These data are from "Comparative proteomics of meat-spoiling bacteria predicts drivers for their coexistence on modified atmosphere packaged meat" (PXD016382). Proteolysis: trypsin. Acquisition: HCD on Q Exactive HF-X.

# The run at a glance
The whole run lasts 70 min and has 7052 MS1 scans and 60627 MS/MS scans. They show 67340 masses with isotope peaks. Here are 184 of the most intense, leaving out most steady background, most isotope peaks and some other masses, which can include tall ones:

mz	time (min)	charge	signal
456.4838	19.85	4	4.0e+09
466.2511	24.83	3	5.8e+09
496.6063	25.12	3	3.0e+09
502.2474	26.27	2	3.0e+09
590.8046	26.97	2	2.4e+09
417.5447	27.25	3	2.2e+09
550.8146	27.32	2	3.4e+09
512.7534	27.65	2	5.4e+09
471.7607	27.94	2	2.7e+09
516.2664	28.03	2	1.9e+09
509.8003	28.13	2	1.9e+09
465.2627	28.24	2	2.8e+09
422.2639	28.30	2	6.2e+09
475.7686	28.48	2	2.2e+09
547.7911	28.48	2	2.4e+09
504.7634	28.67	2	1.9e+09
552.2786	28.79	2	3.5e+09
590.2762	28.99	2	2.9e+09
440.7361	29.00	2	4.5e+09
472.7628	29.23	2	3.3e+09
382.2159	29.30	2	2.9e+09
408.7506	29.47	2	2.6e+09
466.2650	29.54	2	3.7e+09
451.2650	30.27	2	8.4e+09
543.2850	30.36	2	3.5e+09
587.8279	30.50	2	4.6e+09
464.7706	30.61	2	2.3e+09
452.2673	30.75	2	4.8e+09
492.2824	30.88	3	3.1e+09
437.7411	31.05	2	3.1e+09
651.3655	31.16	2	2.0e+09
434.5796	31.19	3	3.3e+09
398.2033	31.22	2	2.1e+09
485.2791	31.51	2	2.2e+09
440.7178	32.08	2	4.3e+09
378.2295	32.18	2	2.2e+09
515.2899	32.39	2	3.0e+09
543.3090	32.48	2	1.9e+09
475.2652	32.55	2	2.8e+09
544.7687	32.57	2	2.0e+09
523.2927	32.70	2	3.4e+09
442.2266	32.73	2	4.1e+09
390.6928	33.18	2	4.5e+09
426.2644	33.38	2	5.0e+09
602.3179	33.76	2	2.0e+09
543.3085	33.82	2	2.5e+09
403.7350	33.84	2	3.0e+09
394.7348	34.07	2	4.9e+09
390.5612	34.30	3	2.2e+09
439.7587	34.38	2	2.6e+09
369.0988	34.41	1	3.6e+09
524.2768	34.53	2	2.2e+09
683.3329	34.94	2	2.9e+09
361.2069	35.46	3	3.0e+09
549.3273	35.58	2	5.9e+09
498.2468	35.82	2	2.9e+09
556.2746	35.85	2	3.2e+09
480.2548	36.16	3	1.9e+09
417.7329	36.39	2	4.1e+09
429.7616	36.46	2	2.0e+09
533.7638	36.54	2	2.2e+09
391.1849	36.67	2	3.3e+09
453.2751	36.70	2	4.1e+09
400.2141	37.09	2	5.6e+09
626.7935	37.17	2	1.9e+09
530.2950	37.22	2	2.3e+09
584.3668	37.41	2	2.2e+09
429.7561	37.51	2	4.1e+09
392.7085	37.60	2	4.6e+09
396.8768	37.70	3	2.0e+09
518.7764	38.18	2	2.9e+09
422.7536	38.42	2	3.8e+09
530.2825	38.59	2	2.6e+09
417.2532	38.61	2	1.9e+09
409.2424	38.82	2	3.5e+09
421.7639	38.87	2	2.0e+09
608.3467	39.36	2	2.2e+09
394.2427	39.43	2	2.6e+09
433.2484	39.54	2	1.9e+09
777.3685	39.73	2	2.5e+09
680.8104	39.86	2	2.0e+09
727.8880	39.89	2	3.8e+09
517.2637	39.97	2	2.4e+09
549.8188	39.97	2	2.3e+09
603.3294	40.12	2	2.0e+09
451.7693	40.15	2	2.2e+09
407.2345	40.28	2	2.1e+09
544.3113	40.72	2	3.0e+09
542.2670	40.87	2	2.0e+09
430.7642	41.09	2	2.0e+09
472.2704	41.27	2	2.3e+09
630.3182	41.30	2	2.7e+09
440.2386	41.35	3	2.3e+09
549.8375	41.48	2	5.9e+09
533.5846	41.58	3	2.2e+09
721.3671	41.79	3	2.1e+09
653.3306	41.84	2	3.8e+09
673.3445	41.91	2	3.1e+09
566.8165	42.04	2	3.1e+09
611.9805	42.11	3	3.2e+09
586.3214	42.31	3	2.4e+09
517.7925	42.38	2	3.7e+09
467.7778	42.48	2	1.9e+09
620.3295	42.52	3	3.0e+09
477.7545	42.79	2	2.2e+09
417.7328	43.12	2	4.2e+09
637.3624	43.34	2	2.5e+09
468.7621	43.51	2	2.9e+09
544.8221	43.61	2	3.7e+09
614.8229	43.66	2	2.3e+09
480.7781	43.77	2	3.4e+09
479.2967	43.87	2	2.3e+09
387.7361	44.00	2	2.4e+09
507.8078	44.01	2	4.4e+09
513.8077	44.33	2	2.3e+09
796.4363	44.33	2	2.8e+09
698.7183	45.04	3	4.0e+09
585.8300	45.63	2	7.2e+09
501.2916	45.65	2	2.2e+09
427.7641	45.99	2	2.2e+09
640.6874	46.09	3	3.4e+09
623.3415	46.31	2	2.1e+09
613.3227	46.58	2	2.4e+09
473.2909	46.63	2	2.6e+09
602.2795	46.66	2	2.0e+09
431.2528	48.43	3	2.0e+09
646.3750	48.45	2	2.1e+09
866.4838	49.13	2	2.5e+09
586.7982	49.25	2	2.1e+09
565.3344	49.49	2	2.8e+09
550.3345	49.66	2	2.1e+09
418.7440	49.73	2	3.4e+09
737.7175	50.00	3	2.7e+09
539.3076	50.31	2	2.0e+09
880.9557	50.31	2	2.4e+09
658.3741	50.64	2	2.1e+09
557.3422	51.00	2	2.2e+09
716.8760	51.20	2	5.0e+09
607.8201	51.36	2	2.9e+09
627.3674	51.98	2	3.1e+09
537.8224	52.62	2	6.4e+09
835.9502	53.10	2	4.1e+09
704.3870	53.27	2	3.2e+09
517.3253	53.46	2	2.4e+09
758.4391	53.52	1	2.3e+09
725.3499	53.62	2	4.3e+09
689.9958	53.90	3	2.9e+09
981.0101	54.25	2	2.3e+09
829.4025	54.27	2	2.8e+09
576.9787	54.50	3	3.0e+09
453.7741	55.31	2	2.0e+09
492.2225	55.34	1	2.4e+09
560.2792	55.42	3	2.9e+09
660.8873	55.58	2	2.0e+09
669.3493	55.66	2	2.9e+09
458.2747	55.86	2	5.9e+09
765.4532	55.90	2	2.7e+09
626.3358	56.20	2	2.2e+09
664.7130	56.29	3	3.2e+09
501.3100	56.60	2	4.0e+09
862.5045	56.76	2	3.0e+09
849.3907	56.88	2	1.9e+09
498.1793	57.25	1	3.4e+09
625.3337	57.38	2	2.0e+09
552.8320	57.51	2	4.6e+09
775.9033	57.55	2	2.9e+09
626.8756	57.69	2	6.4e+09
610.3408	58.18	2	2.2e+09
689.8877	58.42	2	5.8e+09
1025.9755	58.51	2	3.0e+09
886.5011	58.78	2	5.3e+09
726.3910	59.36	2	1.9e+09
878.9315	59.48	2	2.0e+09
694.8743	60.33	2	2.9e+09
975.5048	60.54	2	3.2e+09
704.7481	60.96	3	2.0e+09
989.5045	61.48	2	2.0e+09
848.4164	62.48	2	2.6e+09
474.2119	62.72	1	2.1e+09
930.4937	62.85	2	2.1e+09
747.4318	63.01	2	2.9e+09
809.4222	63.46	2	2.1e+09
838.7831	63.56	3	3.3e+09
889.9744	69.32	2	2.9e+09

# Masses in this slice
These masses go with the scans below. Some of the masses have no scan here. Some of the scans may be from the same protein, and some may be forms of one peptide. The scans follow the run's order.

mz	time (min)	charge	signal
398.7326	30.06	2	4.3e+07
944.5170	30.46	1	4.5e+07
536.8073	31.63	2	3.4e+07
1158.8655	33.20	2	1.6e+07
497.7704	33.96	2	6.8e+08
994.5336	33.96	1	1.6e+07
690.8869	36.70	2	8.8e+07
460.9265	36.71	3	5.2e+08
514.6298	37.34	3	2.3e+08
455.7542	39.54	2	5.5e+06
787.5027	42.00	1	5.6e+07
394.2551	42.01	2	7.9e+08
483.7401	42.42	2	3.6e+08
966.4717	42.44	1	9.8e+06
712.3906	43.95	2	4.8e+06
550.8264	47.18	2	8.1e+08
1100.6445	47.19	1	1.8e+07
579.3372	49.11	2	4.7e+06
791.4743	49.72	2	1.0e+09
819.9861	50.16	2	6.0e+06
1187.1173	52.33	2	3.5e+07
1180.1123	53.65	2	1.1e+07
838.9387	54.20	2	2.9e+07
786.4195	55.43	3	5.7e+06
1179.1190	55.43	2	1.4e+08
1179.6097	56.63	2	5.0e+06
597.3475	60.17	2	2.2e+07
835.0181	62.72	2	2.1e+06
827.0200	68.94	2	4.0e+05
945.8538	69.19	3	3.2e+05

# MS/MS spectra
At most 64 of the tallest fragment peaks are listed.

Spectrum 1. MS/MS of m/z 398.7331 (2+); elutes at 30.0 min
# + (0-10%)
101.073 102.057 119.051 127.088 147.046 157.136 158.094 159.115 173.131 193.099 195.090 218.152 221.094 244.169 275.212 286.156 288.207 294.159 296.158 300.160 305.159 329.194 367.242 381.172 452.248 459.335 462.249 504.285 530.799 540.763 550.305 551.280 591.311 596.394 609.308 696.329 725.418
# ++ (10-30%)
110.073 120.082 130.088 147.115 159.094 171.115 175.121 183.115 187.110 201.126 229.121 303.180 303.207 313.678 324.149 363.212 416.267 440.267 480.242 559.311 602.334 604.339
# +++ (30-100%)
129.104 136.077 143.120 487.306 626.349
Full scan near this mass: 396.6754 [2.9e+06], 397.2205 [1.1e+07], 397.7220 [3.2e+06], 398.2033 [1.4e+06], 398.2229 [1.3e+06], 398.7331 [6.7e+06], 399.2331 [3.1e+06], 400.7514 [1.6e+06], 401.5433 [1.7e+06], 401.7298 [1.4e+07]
Best hit: AVWHGVK (firm, 99%)
Matched peaks: 110.073 immonium H | 129.104 y1-H2O | 130.088 y1-NH3 | 143.120 a2 | 147.115 y1 | 159.094 immonium W | 171.115 b2 | 195.090 internal HG | 286.156 internal VW | 294.159 internal HGV | 303.207 y3 | 313.678 y5^2 | 324.149 internal WH | 363.212 y6^2 | 381.172 internal WHG | 440.267 y4 | 480.242 internal VWHG | 551.280 b5 | 626.349 y5 | 725.418 y6

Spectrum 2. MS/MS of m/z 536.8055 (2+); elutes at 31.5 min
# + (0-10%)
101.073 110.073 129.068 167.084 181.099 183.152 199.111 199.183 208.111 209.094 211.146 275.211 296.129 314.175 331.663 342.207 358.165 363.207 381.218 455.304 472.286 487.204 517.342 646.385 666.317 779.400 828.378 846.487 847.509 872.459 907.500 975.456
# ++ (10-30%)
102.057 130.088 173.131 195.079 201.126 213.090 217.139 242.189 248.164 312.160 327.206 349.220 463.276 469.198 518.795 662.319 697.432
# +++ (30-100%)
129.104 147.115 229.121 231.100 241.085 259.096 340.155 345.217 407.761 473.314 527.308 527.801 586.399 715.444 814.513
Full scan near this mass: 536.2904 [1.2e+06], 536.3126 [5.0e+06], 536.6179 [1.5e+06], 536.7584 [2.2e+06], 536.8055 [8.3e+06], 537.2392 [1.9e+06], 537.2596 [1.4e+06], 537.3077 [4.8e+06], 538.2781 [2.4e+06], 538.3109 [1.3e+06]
Best hit: EEVELKPTK (firm, 99%)
Matched peaks: 102.057 a1 | 129.104 y1-H2O | 130.088 y1-NH3 | 147.115 y1 | 181.099 internal PT-H2O | 199.111 internal PT | 201.126 internal EV-CO | 229.121 internal EV | 231.100 a2 | 241.085 b2-H2O | 242.189 internal LK | 248.164 y2 | 259.096 b2 | 327.206 y3-H2O | 340.155 b3-H2O | 342.207 internal VEL | 345.217 y3 | 349.220 y6-H2O^2 | 358.165 b3 | 407.761 y7^2 | 455.304 y4-H2O | 463.276 y8-H2O^2 | 469.198 b4-H2O | 472.286 y8^2 | 473.314 y4 | 487.204 b4 | 527.801 prec-H2O^2 | 586.399 y5 | 697.432 y6-H2O | 715.444 y6 | 814.513 y7

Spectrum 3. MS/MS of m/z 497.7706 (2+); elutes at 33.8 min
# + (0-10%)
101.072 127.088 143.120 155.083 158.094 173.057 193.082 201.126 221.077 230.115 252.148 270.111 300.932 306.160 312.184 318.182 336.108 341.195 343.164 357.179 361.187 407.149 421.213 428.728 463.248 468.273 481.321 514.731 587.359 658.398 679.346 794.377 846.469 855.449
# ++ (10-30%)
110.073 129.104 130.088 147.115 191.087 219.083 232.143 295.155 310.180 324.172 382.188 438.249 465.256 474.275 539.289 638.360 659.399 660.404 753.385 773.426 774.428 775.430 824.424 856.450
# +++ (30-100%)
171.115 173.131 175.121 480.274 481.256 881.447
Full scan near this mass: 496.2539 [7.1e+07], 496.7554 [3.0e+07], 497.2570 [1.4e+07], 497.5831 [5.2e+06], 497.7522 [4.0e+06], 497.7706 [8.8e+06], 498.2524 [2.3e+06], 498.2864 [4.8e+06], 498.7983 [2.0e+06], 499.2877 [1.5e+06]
Best hit: IGADVTQYK (firm, 99%)
Matched peaks: 101.072 immonium Q | 129.104 y1-H2O | 130.088 y1-NH3 | 143.120 a2 | 147.115 y1 | 171.115 b2 | 310.180 y2 | 343.164 internal GADV | 357.179 b4 | 421.213 y3-NH3 | 539.289 y4 | 638.360 y5 | 753.385 y6 | 824.424 y7 | 881.447 y8
Likely co-fragmented peptide: M[Oxidation]ADAIIEGR/2 at m/z 496.25, with 175.121 y1 | 219.083 b2 | 232.143 y2 | 361.187 y3 | 474.275 y4 | 587.359 y5 | 658.398 y6 | 773.426 y7

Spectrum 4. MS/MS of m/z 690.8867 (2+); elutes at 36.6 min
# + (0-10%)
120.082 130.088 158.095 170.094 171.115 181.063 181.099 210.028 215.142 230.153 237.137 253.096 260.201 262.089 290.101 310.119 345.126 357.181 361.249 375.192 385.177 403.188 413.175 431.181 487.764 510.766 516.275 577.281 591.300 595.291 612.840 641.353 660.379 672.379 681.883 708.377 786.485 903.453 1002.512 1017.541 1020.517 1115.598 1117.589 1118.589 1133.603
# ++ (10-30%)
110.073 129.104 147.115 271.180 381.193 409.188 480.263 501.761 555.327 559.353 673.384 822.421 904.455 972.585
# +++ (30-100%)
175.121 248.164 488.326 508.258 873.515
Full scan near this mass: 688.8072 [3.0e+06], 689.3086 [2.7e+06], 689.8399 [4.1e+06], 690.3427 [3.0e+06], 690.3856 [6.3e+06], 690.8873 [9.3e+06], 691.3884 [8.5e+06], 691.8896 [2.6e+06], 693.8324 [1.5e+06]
Best hit: VGDHVSINPTITK (firm, 99%)
Matched peaks: 110.073 immonium H | 129.104 a2 | 130.088 y1-NH3 | 147.115 y1 | 215.142 internal TI | 230.153 y2-H2O | 237.137 internal HV | 248.164 y2 | 253.096 internal DH | 310.119 internal GDH | 361.249 y3 | 381.193 a4 | 409.188 b4 | 480.263 a5 | 501.761 b10-H2O^2 | 508.258 b5 | 510.766 b10^2 | 555.327 y10^2 | 559.353 y5 | 577.281 b6-H2O | 595.291 b6 | 612.840 y11^2 | 641.353 y12^2 | 681.883 prec-H2O^2 | 708.377 b7 | 786.485 y7 | 822.421 b8 | 873.515 y8 | 972.585 y9 | 1002.512 b10-H2O | 1020.517 b10 | 1115.598 b11-H2O | 1133.603 b11

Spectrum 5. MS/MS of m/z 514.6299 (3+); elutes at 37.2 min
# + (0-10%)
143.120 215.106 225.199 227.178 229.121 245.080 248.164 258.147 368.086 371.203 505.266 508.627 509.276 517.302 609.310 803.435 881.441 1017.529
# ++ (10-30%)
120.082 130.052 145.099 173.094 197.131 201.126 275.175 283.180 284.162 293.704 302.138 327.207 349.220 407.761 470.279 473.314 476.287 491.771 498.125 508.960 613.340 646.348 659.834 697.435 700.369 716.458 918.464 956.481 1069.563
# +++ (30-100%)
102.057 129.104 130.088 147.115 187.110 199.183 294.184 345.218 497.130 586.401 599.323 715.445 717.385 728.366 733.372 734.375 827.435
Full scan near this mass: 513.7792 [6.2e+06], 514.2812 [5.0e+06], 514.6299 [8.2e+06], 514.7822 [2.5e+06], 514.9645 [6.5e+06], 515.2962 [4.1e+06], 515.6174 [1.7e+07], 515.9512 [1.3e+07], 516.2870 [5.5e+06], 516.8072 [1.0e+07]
Relative to scan 2, this peptide measures about 469.27 Da heavier. Shared peaks include scan 2's y1, y2, y3, y4, y5, y6 and y7^2. Moved by the same mass: that scan's b2 to 728.366 (b6 here), b3 to 827.435 (b7 here), b4 to 956.481 (b8 here).
Best hit: DVRVEEVELKPTK (firm, 99%)
Matched peaks: 102.057 immonium E | 129.104 y1-H2O | 130.088 y1-NH3 | 147.115 y1 | 187.110 a2 | 201.126 internal VE-CO | 215.106 b2 | 229.121 internal VE | 248.164 y2 | 293.704 y5^2 | 327.207 y3-H2O | 345.218 y3 | 349.220 y6-H2O^2 | 407.761 y7^2 | 470.279 b4 | 473.314 y4 | 476.287 y12^3 | 508.627 prec-H2O^3 | 508.960 prec-H2O^3 M+1 | 586.401 y5 | 599.323 b5 | 697.435 y6-H2O | 700.369 a6 | 715.445 y6 | 728.366 b6 | 827.435 b7 | 956.481 b8 | 1069.563 b9

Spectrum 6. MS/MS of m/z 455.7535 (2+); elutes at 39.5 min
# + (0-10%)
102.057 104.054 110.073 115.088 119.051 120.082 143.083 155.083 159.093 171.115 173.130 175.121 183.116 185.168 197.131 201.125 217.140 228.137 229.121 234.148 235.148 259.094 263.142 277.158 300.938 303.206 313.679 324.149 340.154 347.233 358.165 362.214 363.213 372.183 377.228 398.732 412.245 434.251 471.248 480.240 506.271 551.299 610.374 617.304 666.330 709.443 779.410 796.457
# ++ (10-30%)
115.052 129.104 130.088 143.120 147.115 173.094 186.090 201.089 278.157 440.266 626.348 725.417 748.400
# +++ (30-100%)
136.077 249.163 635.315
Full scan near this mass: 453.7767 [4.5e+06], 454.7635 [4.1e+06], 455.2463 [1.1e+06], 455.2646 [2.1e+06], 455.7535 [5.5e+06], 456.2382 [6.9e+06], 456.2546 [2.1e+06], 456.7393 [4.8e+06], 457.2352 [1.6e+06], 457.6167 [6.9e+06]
Compared with scan 1, this peptide measures about 114.04 Da heavier. Recurring here: that scan's y1, y3, y4, y5, y5^2, y6 and y6^2.
Best hit: [Carbamyl]-AAVWHGVK (good, 85%)
Matched peaks: 110.073 immonium H | 115.052 b1 | 129.104 y1-H2O | 130.088 y1-NH3 | 147.115 y1 | 159.093 immonium W | 186.090 b2 | 303.206 y3 | 313.679 y5^2 | 363.213 y6^2 | 398.732 y7^2 | 440.266 y4 | 480.240 internal VWHG | 626.348 y5 | 725.417 y6 | 796.457 y7

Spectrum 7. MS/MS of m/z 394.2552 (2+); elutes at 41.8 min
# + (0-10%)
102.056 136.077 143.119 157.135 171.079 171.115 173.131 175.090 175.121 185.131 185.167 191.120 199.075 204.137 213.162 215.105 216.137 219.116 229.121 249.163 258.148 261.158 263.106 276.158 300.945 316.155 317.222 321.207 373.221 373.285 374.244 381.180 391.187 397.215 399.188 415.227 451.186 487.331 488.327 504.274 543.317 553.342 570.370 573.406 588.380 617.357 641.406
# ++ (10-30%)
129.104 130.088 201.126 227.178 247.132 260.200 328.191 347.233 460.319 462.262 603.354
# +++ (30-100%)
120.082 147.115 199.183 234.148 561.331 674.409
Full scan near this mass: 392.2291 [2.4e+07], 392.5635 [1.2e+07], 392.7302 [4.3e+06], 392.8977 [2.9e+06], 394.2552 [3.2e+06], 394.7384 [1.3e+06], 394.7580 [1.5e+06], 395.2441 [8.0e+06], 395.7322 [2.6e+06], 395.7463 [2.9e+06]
Best hit: IIVDLSK (good, 95%)
Matched peaks: 129.104 y1-H2O | 130.088 y1-NH3 | 147.115 y1 | 173.131 internal LS-CO | 185.167 internal IV-CO | 199.183 a2 | 201.126 internal LS | 213.162 internal IV | 215.105 internal VD | 216.137 y2-H2O | 227.178 b2 | 229.121 internal DL | 234.148 y2 | 316.155 internal DLS | 328.191 internal IVD | 347.233 y3 | 415.227 internal VDLS | 462.262 y4 | 543.317 y5-H2O | 561.331 y5

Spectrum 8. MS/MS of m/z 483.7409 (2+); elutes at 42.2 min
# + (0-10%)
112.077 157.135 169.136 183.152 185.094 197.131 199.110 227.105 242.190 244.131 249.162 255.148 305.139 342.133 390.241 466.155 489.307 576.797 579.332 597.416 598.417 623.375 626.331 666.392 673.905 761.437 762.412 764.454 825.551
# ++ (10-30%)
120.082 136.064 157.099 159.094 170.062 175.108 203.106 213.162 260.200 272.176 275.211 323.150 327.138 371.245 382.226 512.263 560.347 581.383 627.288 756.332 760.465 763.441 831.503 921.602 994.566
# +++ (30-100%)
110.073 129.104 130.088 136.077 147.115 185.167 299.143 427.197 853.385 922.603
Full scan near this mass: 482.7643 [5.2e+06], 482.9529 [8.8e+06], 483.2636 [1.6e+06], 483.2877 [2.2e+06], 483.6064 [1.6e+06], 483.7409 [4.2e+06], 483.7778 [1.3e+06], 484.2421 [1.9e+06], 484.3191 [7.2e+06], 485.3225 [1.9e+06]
Best hit: LPEDFSMK (firm, 99%)
Matched peaks: 120.082 immonium F | 129.104 y1-H2O | 130.088 y1-NH3 | 147.115 y1 | 183.152 a2 | 305.139 y5-H2O^2 | 342.133 internal PED | 427.197 y7^2 | 512.263 y4 | 627.288 y5 | 756.332 y6 | 853.385 y7

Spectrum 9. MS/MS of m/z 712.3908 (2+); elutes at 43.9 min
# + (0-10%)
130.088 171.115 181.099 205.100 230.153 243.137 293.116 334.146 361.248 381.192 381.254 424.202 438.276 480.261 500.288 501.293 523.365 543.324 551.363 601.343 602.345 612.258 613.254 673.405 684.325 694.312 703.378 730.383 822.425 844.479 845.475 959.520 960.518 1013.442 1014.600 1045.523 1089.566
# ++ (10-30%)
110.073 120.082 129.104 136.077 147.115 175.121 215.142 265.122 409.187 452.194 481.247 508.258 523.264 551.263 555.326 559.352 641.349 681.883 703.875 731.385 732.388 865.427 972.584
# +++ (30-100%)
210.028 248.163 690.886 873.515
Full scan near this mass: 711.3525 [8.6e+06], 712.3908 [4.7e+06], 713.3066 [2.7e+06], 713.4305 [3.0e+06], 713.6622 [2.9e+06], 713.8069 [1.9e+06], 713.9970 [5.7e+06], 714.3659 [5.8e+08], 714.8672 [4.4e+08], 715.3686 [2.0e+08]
Relative to scan 4, this peptide measures about 43.01 Da heavier. Recurring here: scan 4's y1, y2, y3, y5, y8, y9, y10^2 and y12^2. Shifted by that mass: that scan's b4 to 452.194, b5 to 551.263, b8 to 865.427.
Best hit: [Carbamyl]-VGDHVSINPTITK (good, 85%)
Matched peaks: 110.073 immonium H | 129.104 y1-H2O | 130.088 y1-NH3 | 147.115 y1 | 230.153 y2-H2O | 248.163 y2 | 361.248 y3 | 409.187 internal GDHV | 424.202 a4 | 452.194 b4 | 523.264 b10-H2O^2 | 551.263 b5 | 555.326 y10^2 | 559.352 y5 | 641.349 y12^2 | 703.378 prec-H2O^2 | 703.875 prec-NH3^2 | 865.427 b8 | 873.515 y8 | 972.584 y9 | 1045.523 b10-H2O

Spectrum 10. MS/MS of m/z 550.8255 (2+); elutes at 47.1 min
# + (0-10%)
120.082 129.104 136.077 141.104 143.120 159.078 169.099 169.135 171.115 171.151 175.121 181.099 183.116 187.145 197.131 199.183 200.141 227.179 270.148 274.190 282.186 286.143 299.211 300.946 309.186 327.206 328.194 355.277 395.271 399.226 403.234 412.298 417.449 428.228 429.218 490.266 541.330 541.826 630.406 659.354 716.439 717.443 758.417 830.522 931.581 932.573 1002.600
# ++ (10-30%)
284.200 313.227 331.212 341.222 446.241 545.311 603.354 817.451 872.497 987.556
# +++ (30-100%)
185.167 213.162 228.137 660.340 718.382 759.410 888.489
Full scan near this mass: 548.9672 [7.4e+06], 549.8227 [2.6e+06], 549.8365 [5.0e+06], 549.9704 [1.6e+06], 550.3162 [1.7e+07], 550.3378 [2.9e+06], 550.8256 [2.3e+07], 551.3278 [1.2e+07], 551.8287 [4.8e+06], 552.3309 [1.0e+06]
Best hit: IVAVDLSEVR (firm, 99%)
Matched peaks: 143.120 internal VA-CO | 171.115 internal VA | 175.121 y1 | 185.167 a2 | 213.162 b2 | 274.190 y2 | 284.200 b3 | 286.143 internal AVD | 399.226 internal AVDL | 403.234 y3 | 490.266 y4 | 603.354 y5 | 718.382 y6 | 817.451 y7 | 888.489 y8 | 987.556 y9
Likely co-fragmented peptide: GGLIVDVNGVR/2 at m/z 549.82, with 228.137 b3 | 331.212 y3 | 341.222 b4 | 659.354 y6

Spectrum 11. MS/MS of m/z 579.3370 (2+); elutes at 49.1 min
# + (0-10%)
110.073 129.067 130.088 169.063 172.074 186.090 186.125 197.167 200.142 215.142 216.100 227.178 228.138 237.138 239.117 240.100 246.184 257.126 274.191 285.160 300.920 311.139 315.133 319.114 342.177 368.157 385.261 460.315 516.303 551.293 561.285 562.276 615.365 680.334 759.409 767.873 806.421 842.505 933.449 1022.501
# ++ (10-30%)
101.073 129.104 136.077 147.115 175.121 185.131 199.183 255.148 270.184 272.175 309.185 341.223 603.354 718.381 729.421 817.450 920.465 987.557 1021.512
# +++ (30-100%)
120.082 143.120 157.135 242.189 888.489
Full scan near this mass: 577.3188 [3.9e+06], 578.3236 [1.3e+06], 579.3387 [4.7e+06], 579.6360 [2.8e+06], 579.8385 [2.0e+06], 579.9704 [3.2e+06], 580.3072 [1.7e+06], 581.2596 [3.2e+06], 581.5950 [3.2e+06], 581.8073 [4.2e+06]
Relative to scan 10, the neutral mass is about 57.02 Da heavier. Shared peaks include that scan's y1, y2, y5, y6, y7, y8 and y9. Moved by the same mass: that scan's b2 to 270.184, b3 to 341.223.
Best hit: [Carbamidomethyl]-IVAVDLSEVR (good, 85%)
Matched peaks: 143.120 a1 | 175.121 y1 | 242.189 a2 | 270.184 b2 | 274.191 y2 | 341.223 b3 | 603.354 y5 | 718.381 y6 | 817.450 y7 | 888.489 y8 | 987.557 y9

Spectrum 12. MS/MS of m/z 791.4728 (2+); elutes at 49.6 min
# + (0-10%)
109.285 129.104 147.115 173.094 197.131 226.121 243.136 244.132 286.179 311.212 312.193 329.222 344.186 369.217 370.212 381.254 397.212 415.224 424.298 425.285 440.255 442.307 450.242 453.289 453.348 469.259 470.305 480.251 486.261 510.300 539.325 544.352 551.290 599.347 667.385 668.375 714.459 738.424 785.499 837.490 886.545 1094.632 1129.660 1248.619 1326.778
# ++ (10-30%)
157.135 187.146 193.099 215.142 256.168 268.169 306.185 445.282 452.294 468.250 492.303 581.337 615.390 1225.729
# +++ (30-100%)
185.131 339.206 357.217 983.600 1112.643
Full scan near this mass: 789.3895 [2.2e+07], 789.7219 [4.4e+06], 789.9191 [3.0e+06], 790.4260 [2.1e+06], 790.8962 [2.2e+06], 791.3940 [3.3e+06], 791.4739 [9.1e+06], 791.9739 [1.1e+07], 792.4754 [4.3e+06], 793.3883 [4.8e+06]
Best hit: LAATIEPTAVAVQAVK (firm, 99%)
Matched peaks: 129.104 y1-H2O | 147.115 y1 | 157.135 a2 | 173.094 internal AT | 185.131 b2 | 187.146 internal TI-CO | 197.131 internal TI-H2O | 215.142 internal TI | 226.121 internal AAT-H2O | 243.136 internal IE | 244.132 internal AAT | 256.168 b3 | 268.169 internal ATI-H2O | 286.179 internal ATI | 329.222 a4 | 339.206 b4-H2O | 344.186 internal TIE | 357.217 b4 | 369.217 internal PTAV | 370.212 internal AVQA | 415.224 internal ATIE | 440.255 internal PTAVA | 442.307 a5 | 445.282 y4 | 452.294 b5-H2O | 470.305 b5 | 492.303 y10^2 | 539.325 internal PTAVAV | 544.352 y5 | 581.337 b6-H2O | 599.347 b6 | 615.390 y6 | 714.459 y7 | 785.499 y8 | 886.545 y9 | 983.600 y10 | 1094.632 y11-H2O | 1112.643 y11 | 1225.729 y12 | 1326.778 y13

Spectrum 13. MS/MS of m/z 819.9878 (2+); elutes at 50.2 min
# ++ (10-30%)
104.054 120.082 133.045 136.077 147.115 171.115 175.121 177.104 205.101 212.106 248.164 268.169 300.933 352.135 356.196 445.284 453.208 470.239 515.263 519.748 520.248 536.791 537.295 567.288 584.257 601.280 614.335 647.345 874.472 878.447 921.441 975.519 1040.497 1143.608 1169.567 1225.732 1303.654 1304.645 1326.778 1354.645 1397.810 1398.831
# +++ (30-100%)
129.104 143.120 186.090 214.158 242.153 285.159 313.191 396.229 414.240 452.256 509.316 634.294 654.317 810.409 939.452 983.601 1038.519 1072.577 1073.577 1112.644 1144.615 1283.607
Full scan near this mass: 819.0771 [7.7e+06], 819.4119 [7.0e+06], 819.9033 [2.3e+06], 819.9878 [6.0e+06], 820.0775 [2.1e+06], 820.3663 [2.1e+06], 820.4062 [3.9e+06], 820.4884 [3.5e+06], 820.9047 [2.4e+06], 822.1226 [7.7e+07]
Against scan 12, the neutral mass is about 57.03 Da heavier. The peaks in common include that scan's y1, y4, y10, y11, y12 and y13. Moved by the same mass: scan 12's b2 to 242.153, b3 to 313.191, b4 to 414.240.
Best hit: [Carbamidomethyl]-LAATIEPTAVAVQAVK (good, 90%)
Matched peaks: 129.104 y1-H2O | 143.120 a1 | 147.115 y1 | 171.115 b1 | 214.158 a2 | 242.153 b2 | 313.191 b3 | 396.229 b4-H2O | 414.240 b4 | 445.284 y4 | 509.316 b5-H2O | 983.601 y10 | 1112.644 y11 | 1225.732 y12 | 1326.778 y13 | 1397.810 y14

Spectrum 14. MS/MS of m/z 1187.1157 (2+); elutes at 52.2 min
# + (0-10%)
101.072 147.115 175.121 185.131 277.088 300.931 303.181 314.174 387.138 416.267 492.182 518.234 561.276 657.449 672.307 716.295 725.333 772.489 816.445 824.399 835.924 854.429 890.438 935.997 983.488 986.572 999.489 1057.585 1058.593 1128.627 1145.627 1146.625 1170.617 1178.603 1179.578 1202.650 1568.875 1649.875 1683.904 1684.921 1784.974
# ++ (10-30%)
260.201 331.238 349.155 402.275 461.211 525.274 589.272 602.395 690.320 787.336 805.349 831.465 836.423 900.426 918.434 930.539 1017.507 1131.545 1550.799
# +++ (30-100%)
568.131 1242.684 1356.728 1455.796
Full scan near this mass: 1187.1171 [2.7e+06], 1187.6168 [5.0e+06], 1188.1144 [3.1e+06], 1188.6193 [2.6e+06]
Best hit: ALEM[Oxidation]GATDIVNPSQVNDTVAAIK (firm, 99%)
Matched peaks: 101.072 immonium Q | 147.115 y1 | 185.131 b2 | 260.201 y2 | 277.088 internal EM[Oxidation] | 314.174 b3 | 331.238 y3 | 402.275 y4 | 461.211 b4 | 518.234 b5 | 525.274 b6-CH4SO | 561.276 a6 | 589.272 b6 | 602.395 y6 | 672.307 b7-H2O | 690.320 b7 | 787.336 b8-H2O | 805.349 b8 | 831.465 y8 | 890.438 a9 | 900.426 b9-H2O | 918.434 b9 | 930.539 y9 | 999.489 b10-H2O | 1017.507 b10 | 1058.593 y10 | 1131.545 b11 | 1145.627 y11 | 1146.625 y11 M+1 | 1178.603 prec-NH3^2 | 1242.684 y12 | 1356.728 y13 | 1455.796 y14 | 1568.875 y15 | 1683.904 y16 | 1684.921 y16 M+1 | 1784.974 y17

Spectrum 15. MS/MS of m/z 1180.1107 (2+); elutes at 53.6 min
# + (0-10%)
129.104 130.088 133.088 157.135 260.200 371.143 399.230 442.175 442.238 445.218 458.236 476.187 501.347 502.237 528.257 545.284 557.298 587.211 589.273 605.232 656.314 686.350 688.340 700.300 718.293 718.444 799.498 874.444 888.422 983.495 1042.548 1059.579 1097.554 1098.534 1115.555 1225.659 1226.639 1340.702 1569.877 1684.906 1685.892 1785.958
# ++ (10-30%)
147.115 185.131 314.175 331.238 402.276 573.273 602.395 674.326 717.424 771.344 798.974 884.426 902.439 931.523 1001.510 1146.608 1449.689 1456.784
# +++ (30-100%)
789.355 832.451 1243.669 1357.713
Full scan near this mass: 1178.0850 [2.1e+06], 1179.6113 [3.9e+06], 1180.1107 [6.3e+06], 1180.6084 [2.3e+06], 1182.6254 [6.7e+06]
Best hit: ALEMGATDIVNPSQVN[Deamidated]DTVAAIK picked at isotope +1 (good, 90%)
Matched peaks: 129.104 y1-H2O | 130.088 y1-NH3 | 147.115 y1 | 157.135 a2 | 185.131 b2 | 260.200 y2 | 314.175 b3 | 331.238 y3 | 402.276 y4 | 442.238 internal DIVN | 445.218 b4 | 501.347 y5 | 502.237 b5 | 545.284 a6 | 573.273 b6 | 602.395 y6 | 656.314 b7-H2O | 674.326 b7 | 717.424 y7 | 771.344 b8-H2O | 789.355 b8 | 832.451 y8 | 874.444 a9 | 884.426 b9-H2O | 902.439 b9 | 931.523 y9 | 983.495 b10-H2O | 1001.510 b10 | 1042.548 y10-NH3 | 1059.579 y10 | 1098.534 b11-NH3 | 1115.555 b11 | 1146.608 y11 | 1225.659 y12-H2O | 1226.639 y12-NH3 | 1243.669 y12 | 1357.713 y13 | 1456.784 y14 | 1569.877 y15 | 1684.906 y16 | 1785.958 y17

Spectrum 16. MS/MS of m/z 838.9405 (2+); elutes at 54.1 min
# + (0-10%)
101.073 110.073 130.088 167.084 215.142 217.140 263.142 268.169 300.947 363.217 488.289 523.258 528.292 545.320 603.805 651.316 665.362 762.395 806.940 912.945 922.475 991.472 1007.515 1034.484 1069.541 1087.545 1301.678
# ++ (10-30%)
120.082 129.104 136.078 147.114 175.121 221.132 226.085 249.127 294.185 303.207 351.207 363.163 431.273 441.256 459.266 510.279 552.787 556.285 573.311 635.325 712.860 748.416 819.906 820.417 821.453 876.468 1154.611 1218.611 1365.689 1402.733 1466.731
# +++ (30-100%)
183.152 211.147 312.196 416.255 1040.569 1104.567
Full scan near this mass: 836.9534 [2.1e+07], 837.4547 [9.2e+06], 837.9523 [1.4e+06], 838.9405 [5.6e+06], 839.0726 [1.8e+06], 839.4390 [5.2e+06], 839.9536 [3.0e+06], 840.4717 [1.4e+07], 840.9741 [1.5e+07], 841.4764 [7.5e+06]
Best hit: PITFNPMQLM[Oxidation]NAGVK (firm, 99%)
Matched peaks: 101.073 immonium Q | 120.082 immonium F | 129.104 y1-H2O | 130.088 y1-NH3 | 147.114 y1 | 183.152 a2 | 211.147 b2 | 215.142 internal IT | 221.132 internal TF-CO | 249.127 internal TF | 294.185 b3-H2O | 303.207 y3 | 312.196 b3 | 431.273 a4 | 441.256 b4-H2O | 459.266 b4 | 488.289 y5 | 552.787 y10^2 | 556.285 b5-NH3 | 573.311 b5 | 635.325 y6 | 748.416 y7 | 806.940 prec-CH4SO^2 | 876.468 y8 | 1007.515 y9 | 1040.569 y10-CH4SO | 1087.545 y10-NH3 | 1104.567 y10 | 1154.611 y11-CH4SO | 1218.611 y11 | 1301.678 y12-CH4SO | 1365.689 y12 | 1402.733 y13-CH4SO | 1466.731 y13

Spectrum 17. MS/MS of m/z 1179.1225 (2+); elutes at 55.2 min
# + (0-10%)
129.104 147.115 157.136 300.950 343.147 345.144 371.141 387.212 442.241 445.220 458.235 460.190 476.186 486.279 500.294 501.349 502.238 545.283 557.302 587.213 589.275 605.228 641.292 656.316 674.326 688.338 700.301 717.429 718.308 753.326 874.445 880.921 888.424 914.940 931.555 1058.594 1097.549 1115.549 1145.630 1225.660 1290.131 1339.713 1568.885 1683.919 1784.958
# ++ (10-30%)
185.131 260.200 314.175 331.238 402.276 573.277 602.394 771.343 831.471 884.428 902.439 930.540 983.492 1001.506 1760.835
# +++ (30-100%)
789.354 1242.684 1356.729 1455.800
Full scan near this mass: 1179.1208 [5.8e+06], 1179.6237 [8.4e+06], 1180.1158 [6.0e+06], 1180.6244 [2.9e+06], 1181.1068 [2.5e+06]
Against scan 14, the neutral mass is about 15.99 Da lighter. The peaks in common include scan 14's y10, y11, y12, y13, y14, y15, y16 and y17. Moved by the same mass: scan 14's b4 to 445.220, b5 to 502.238, b6 to 573.277, b7 to 674.326, b8 to 789.354.
Best hit: ALEMGATDIVNPSQVNDTVAAIK (firm, 99%)
Matched peaks: 129.104 y1-H2O | 147.115 y1 | 157.136 a2 | 185.131 b2 | 260.200 y2 | 314.175 b3 | 331.238 y3 | 345.144 internal GATD | 402.276 y4 | 445.220 b4 | 501.349 y5 | 502.238 b5 | 545.283 a6 | 573.277 b6 | 602.394 y6 | 641.292 internal PSQVND | 656.316 b7-H2O | 674.326 b7 | 717.429 y7 | 771.343 b8-H2O | 789.354 b8 | 831.471 y8 | 874.445 a9 | 884.428 b9-H2O | 902.439 b9 | 930.540 y9 | 983.492 b10-H2O | 1001.506 b10 | 1058.594 y10 | 1097.549 b11-H2O | 1115.549 b11 | 1145.630 y11 | 1225.660 y12-NH3 | 1242.684 y12 | 1339.713 y13-NH3 | 1356.729 y13 | 1455.800 y14 | 1568.885 y15 | 1683.919 y16 | 1784.958 y17

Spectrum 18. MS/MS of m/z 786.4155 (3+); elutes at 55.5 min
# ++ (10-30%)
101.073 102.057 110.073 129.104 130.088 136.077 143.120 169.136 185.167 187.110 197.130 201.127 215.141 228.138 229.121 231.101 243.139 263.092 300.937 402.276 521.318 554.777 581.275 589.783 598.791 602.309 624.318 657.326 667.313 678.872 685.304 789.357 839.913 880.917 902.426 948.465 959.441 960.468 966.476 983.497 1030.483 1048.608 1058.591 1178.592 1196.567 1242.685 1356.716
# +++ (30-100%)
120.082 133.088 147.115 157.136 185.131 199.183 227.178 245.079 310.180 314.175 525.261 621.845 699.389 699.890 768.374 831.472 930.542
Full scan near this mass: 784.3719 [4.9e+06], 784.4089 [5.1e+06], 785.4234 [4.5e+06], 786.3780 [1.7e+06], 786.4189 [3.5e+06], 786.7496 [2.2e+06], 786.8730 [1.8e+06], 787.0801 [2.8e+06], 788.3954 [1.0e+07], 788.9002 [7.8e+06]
The same neutral mass as scan 17, at another charge and at about the same time. The peaks in common include that scan's b9, y1, y4, y8, y9, y10, y12 and y13.
Best hit: ALEMGATDIVNPSQVNDTVAAIK (firm, 99%)
Matched peaks: 101.073 immonium Q | 102.057 immonium E | 129.104 y1-H2O | 130.088 y1-NH3 | 147.115 y1 | 157.136 a2 | 185.131 b2 | 314.175 b3 | 402.276 y4 | 621.845 y12^2 | 678.872 y13^2 | 789.357 b8 | 831.472 y8 | 902.426 b9 | 930.542 y9 | 983.497 b10-H2O | 1058.591 y10 | 1242.685 y12 | 1356.716 y13

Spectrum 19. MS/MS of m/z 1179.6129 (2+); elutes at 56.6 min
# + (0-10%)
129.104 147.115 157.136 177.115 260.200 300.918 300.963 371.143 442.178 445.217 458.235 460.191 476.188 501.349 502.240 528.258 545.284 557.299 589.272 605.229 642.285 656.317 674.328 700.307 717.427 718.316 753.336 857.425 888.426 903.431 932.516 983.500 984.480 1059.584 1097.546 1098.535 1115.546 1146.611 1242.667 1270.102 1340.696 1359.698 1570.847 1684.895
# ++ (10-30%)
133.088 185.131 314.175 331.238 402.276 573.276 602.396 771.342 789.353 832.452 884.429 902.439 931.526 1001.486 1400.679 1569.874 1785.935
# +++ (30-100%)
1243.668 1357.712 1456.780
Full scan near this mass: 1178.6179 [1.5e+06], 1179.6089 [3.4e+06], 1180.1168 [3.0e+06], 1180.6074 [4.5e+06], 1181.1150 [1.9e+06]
Against scan 17, the neutral mass is about 0.98 Da heavier. Shared peaks include that scan's b11, y1, y2, y3, y4, y5, y6 and y7. Shifted by that mass: scan 17's y8 to 832.452, y9 to 931.526, y10 to 1059.584, y11 to 1146.611, y12 to 1243.668.
Best hit: ALEMGATDIVNPSQVN[Deamidated]DTVAAIK (firm, 99%)
Matched peaks: 129.104 y1-H2O | 147.115 y1 | 157.136 a2 | 185.131 b2 | 260.200 y2 | 314.175 b3 | 331.238 y3 | 402.276 y4 | 445.217 b4 | 501.349 y5 | 502.240 b5 | 545.284 a6 | 573.276 b6 | 602.396 y6 | 642.285 internal PSQVN[Deamidated]D | 656.317 b7-H2O | 674.328 b7 | 717.427 y7 | 771.342 b8-H2O | 789.353 b8 | 832.452 y8 | 884.429 b9-H2O | 902.439 b9 | 931.526 y9 | 983.500 b10-H2O | 1059.584 y10 | 1097.546 b11-H2O | 1098.535 b11-NH3 | 1115.546 b11 | 1146.611 y11 | 1243.668 y12 | 1340.696 y13-NH3 | 1357.712 y13 | 1456.780 y14 | 1569.874 y15 | 1684.895 y16 | 1785.935 y17

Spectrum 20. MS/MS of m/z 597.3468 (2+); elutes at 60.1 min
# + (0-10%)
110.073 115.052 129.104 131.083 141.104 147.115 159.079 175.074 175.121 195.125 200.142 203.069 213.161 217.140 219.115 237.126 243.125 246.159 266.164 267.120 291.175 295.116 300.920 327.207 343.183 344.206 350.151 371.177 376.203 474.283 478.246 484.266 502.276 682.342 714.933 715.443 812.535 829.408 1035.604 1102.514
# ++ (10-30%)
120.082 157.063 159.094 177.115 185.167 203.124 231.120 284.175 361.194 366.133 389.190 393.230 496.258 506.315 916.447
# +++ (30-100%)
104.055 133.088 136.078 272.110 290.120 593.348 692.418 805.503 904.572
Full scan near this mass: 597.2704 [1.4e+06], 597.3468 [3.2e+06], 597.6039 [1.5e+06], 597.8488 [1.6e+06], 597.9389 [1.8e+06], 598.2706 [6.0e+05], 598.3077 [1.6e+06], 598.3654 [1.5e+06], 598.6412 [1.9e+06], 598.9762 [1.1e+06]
Best hit: GTMVIVSIFAR (firm, 99%)
Matched peaks: 104.055 immonium M | 120.082 immonium F | 131.083 a2 | 159.079 b2 | 175.121 y1 | 185.167 internal VI-CO | 203.124 internal MV-CO | 213.161 internal VI | 219.115 internal FA | 231.120 internal MV | 246.159 y2 | 272.110 b3-H2O | 290.120 b3 | 344.206 internal MVI | 361.194 a4 | 371.177 b4-H2O | 376.203 y3-NH3 | 389.190 b4 | 393.230 y3 | 474.283 a5 | 484.266 b5-H2O | 502.276 b5 | 506.315 y4 | 593.348 y5 | 692.418 y6 | 805.503 y7 | 904.572 y8

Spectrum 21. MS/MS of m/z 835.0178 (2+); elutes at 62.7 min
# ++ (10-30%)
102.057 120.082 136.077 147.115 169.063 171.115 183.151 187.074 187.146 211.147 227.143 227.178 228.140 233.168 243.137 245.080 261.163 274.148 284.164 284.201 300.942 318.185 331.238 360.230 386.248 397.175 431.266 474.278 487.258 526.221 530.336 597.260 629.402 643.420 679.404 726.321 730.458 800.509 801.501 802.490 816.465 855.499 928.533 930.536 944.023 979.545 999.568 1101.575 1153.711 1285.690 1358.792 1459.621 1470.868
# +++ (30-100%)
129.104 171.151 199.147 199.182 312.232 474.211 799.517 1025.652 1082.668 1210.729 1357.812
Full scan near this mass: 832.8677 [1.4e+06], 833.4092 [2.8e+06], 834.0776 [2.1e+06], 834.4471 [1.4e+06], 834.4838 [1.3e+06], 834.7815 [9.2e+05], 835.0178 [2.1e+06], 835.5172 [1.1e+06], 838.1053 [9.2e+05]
Best hit: VVIFGAGP[Oxidation]IGVLVAAAAK (fair, 75%)
Matched peaks: 120.082 immonium F | 129.104 y1-H2O | 147.115 y1 | 171.151 a2 | 199.147 b2 | 284.164 internal GP[Oxidation]I | 284.201 internal LVA | 312.232 b3 | 318.185 internal IFG | 360.230 y4 | 431.266 y5 | 530.336 y6 | 643.420 y7 | 679.404 y15^2 | 799.517 y9 | 1025.652 y11 | 1082.668 y12 | 1153.711 y13 | 1210.729 y14 | 1357.812 y15

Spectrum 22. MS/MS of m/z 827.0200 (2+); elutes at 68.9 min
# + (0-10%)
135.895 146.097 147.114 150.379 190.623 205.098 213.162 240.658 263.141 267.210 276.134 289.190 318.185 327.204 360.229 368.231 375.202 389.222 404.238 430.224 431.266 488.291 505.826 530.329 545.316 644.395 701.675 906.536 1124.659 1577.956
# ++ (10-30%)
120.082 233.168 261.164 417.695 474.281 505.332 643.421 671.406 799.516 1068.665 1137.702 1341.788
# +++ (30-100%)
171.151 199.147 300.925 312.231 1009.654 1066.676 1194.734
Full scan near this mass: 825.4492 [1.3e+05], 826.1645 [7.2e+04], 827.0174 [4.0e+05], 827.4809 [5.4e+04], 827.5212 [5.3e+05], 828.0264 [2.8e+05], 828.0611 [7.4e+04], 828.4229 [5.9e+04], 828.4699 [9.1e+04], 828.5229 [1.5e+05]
Best hit: VVIFGAGPIGVLVAAAAK (firm, 99%)
Matched peaks: 120.082 immonium F | 147.114 y1 | 171.151 a2 | 199.147 b2 | 205.098 internal FG | 213.162 internal VI | 233.168 internal IF-CO | 261.164 internal IF | 289.190 y3 | 312.231 b3 | 318.185 internal IFG | 360.229 y4 | 389.222 internal IFGA | 431.266 y5 | 505.332 y11^2 | 530.329 y6 | 643.421 y7 | 671.406 y15^2 | 799.516 y9 | 1009.654 y11 | 1066.676 y12 | 1137.702 y13 | 1194.734 y14

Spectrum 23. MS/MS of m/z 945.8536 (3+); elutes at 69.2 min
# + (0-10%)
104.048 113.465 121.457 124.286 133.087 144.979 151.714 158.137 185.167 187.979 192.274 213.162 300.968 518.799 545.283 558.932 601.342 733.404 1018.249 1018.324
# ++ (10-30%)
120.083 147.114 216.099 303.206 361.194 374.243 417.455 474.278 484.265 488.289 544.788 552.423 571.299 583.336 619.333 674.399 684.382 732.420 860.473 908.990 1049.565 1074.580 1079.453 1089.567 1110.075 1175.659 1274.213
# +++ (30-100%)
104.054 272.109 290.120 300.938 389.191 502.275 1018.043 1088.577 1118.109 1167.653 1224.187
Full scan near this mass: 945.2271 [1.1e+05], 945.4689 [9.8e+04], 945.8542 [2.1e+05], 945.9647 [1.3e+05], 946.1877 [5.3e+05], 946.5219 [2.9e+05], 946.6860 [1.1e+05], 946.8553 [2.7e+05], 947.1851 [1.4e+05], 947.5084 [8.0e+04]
Compared with scan 20, this peptide measures about 1641.86 Da heavier. The peaks in common include that scan's b3, b4 and b5.
Best hit: GTMVIVSIFARPITFNPMQLMNAGVK (firm, 99%)
Matched peaks: 104.054 immonium M | 120.083 immonium F | 147.114 y1 | 185.167 internal VI-CO | 213.162 internal VI | 272.109 b3-H2O | 290.120 b3 | 303.206 y3 | 361.194 a4 | 374.243 y4 | 389.191 b4 | 474.278 a5 | 484.265 b5-H2O | 488.289 y5 | 502.275 b5 | 544.788 y10^2 | 583.336 b6-H2O | 601.342 b6 | 619.333 y6 | 732.420 y7 | 860.473 y8 | 908.990 y16^2 | 1018.043 y18^2 | 1074.580 y19^2 | 1088.577 y10 | 1118.109 y20^2 | 1167.653 y21^2 | 1175.659 b11 | 1224.187 y22^2

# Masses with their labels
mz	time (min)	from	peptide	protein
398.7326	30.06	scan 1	AVWHGVK	2,3-butanediol dehydrogenase (A0AB35G017)
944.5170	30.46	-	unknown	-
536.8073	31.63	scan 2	EEVELKPTK	2,3-butanediol dehydrogenase (A0AB35G017)
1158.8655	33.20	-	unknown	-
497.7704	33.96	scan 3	IGADVTQYK	2,3-butanediol dehydrogenase (A0AB35G017)
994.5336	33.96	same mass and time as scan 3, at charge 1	IGADVTQYK	2,3-butanediol dehydrogenase (A0AB35G017)
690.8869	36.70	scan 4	VGDHVSINPTITK	2,3-butanediol dehydrogenase (A0AB35G017)
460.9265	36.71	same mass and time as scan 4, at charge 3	VGDHVSINPTITK	2,3-butanediol dehydrogenase (A0AB35G017)
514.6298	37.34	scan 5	DVRVEEVELKPTK	2,3-butanediol dehydrogenase (A0AB35G017)
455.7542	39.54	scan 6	[Carbamyl]-AAVWHGVK	2,3-butanediol dehydrogenase (A0AB35G017)
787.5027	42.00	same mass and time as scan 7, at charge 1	IIVDLSK	a variant or close relative of 2,3-butanediol dehydrogenase (A0AB35G017)
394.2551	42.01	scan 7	IIVDLSK	a variant or close relative of 2,3-butanediol dehydrogenase (A0AB35G017)
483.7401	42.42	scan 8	LPEDFSMK	2,3-butanediol dehydrogenase (A0AB35G017)
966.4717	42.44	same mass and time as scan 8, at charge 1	LPEDFSMK	2,3-butanediol dehydrogenase (A0AB35G017)
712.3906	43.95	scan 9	[Carbamyl]-VGDHVSINPTITK	2,3-butanediol dehydrogenase (A0AB35G017)
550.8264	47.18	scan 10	IVAVDLSEVR	2,3-butanediol dehydrogenase (A0AB35G017)
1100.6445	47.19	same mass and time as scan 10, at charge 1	IVAVDLSEVR	2,3-butanediol dehydrogenase (A0AB35G017)
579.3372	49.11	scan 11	[Carbamidomethyl]-IVAVDLSEVR	2,3-butanediol dehydrogenase (A0AB35G017)
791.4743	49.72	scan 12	LAATIEPTAVAVQAVK	2,3-butanediol dehydrogenase (A0AB35G017)
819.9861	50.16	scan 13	[Carbamidomethyl]-LAATIEPTAVAVQAVK	2,3-butanediol dehydrogenase (A0AB35G017)
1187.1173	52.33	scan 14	ALEM[Oxidation]GATDIVNPSQVNDTVAAIK	2,3-butanediol dehydrogenase (A0AB35G017)
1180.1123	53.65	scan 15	ALEMGATDIVNPSQVN[Deamidated]DTVAAIK picked at isotope +1	2,3-butanediol dehydrogenase (A0AB35G017)
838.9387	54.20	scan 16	PITFNPMQLM[Oxidation]NAGVK	2,3-butanediol dehydrogenase (A0AB35G017)
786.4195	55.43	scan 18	ALEMGATDIVNPSQVNDTVAAIK	2,3-butanediol dehydrogenase (A0AB35G017)
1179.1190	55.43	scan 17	ALEMGATDIVNPSQVNDTVAAIK	2,3-butanediol dehydrogenase (A0AB35G017)
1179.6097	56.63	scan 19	ALEMGATDIVNPSQVN[Deamidated]DTVAAIK	2,3-butanediol dehydrogenase (A0AB35G017)
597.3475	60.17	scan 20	GTMVIVSIFAR	2,3-butanediol dehydrogenase (A0AB35G017)
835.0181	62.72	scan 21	VVIFGAGP[Oxidation]IGVLVAAAAK (uncertain)	2,3-butanediol dehydrogenase (A0AB35G017), if the peptide is right
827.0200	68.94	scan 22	VVIFGAGPIGVLVAAAAK	2,3-butanediol dehydrogenase (A0AB35G017)
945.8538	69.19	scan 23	GTMVIVSIFARPITFNPMQLMNAGVK	2,3-butanediol dehydrogenase (A0AB35G017)

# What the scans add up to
- Scans 1, 2, 3, 4, 5, 6, 7, 8, 9, 10, 11, 12, 13, 14, 15, 16, 17, 18, 19, 20, 22 and 23: 15 peptides of 2,3-butanediol dehydrogenase (KII88_05910, A0AB35G017) or of its close relatives. Scan 21 may belong here too.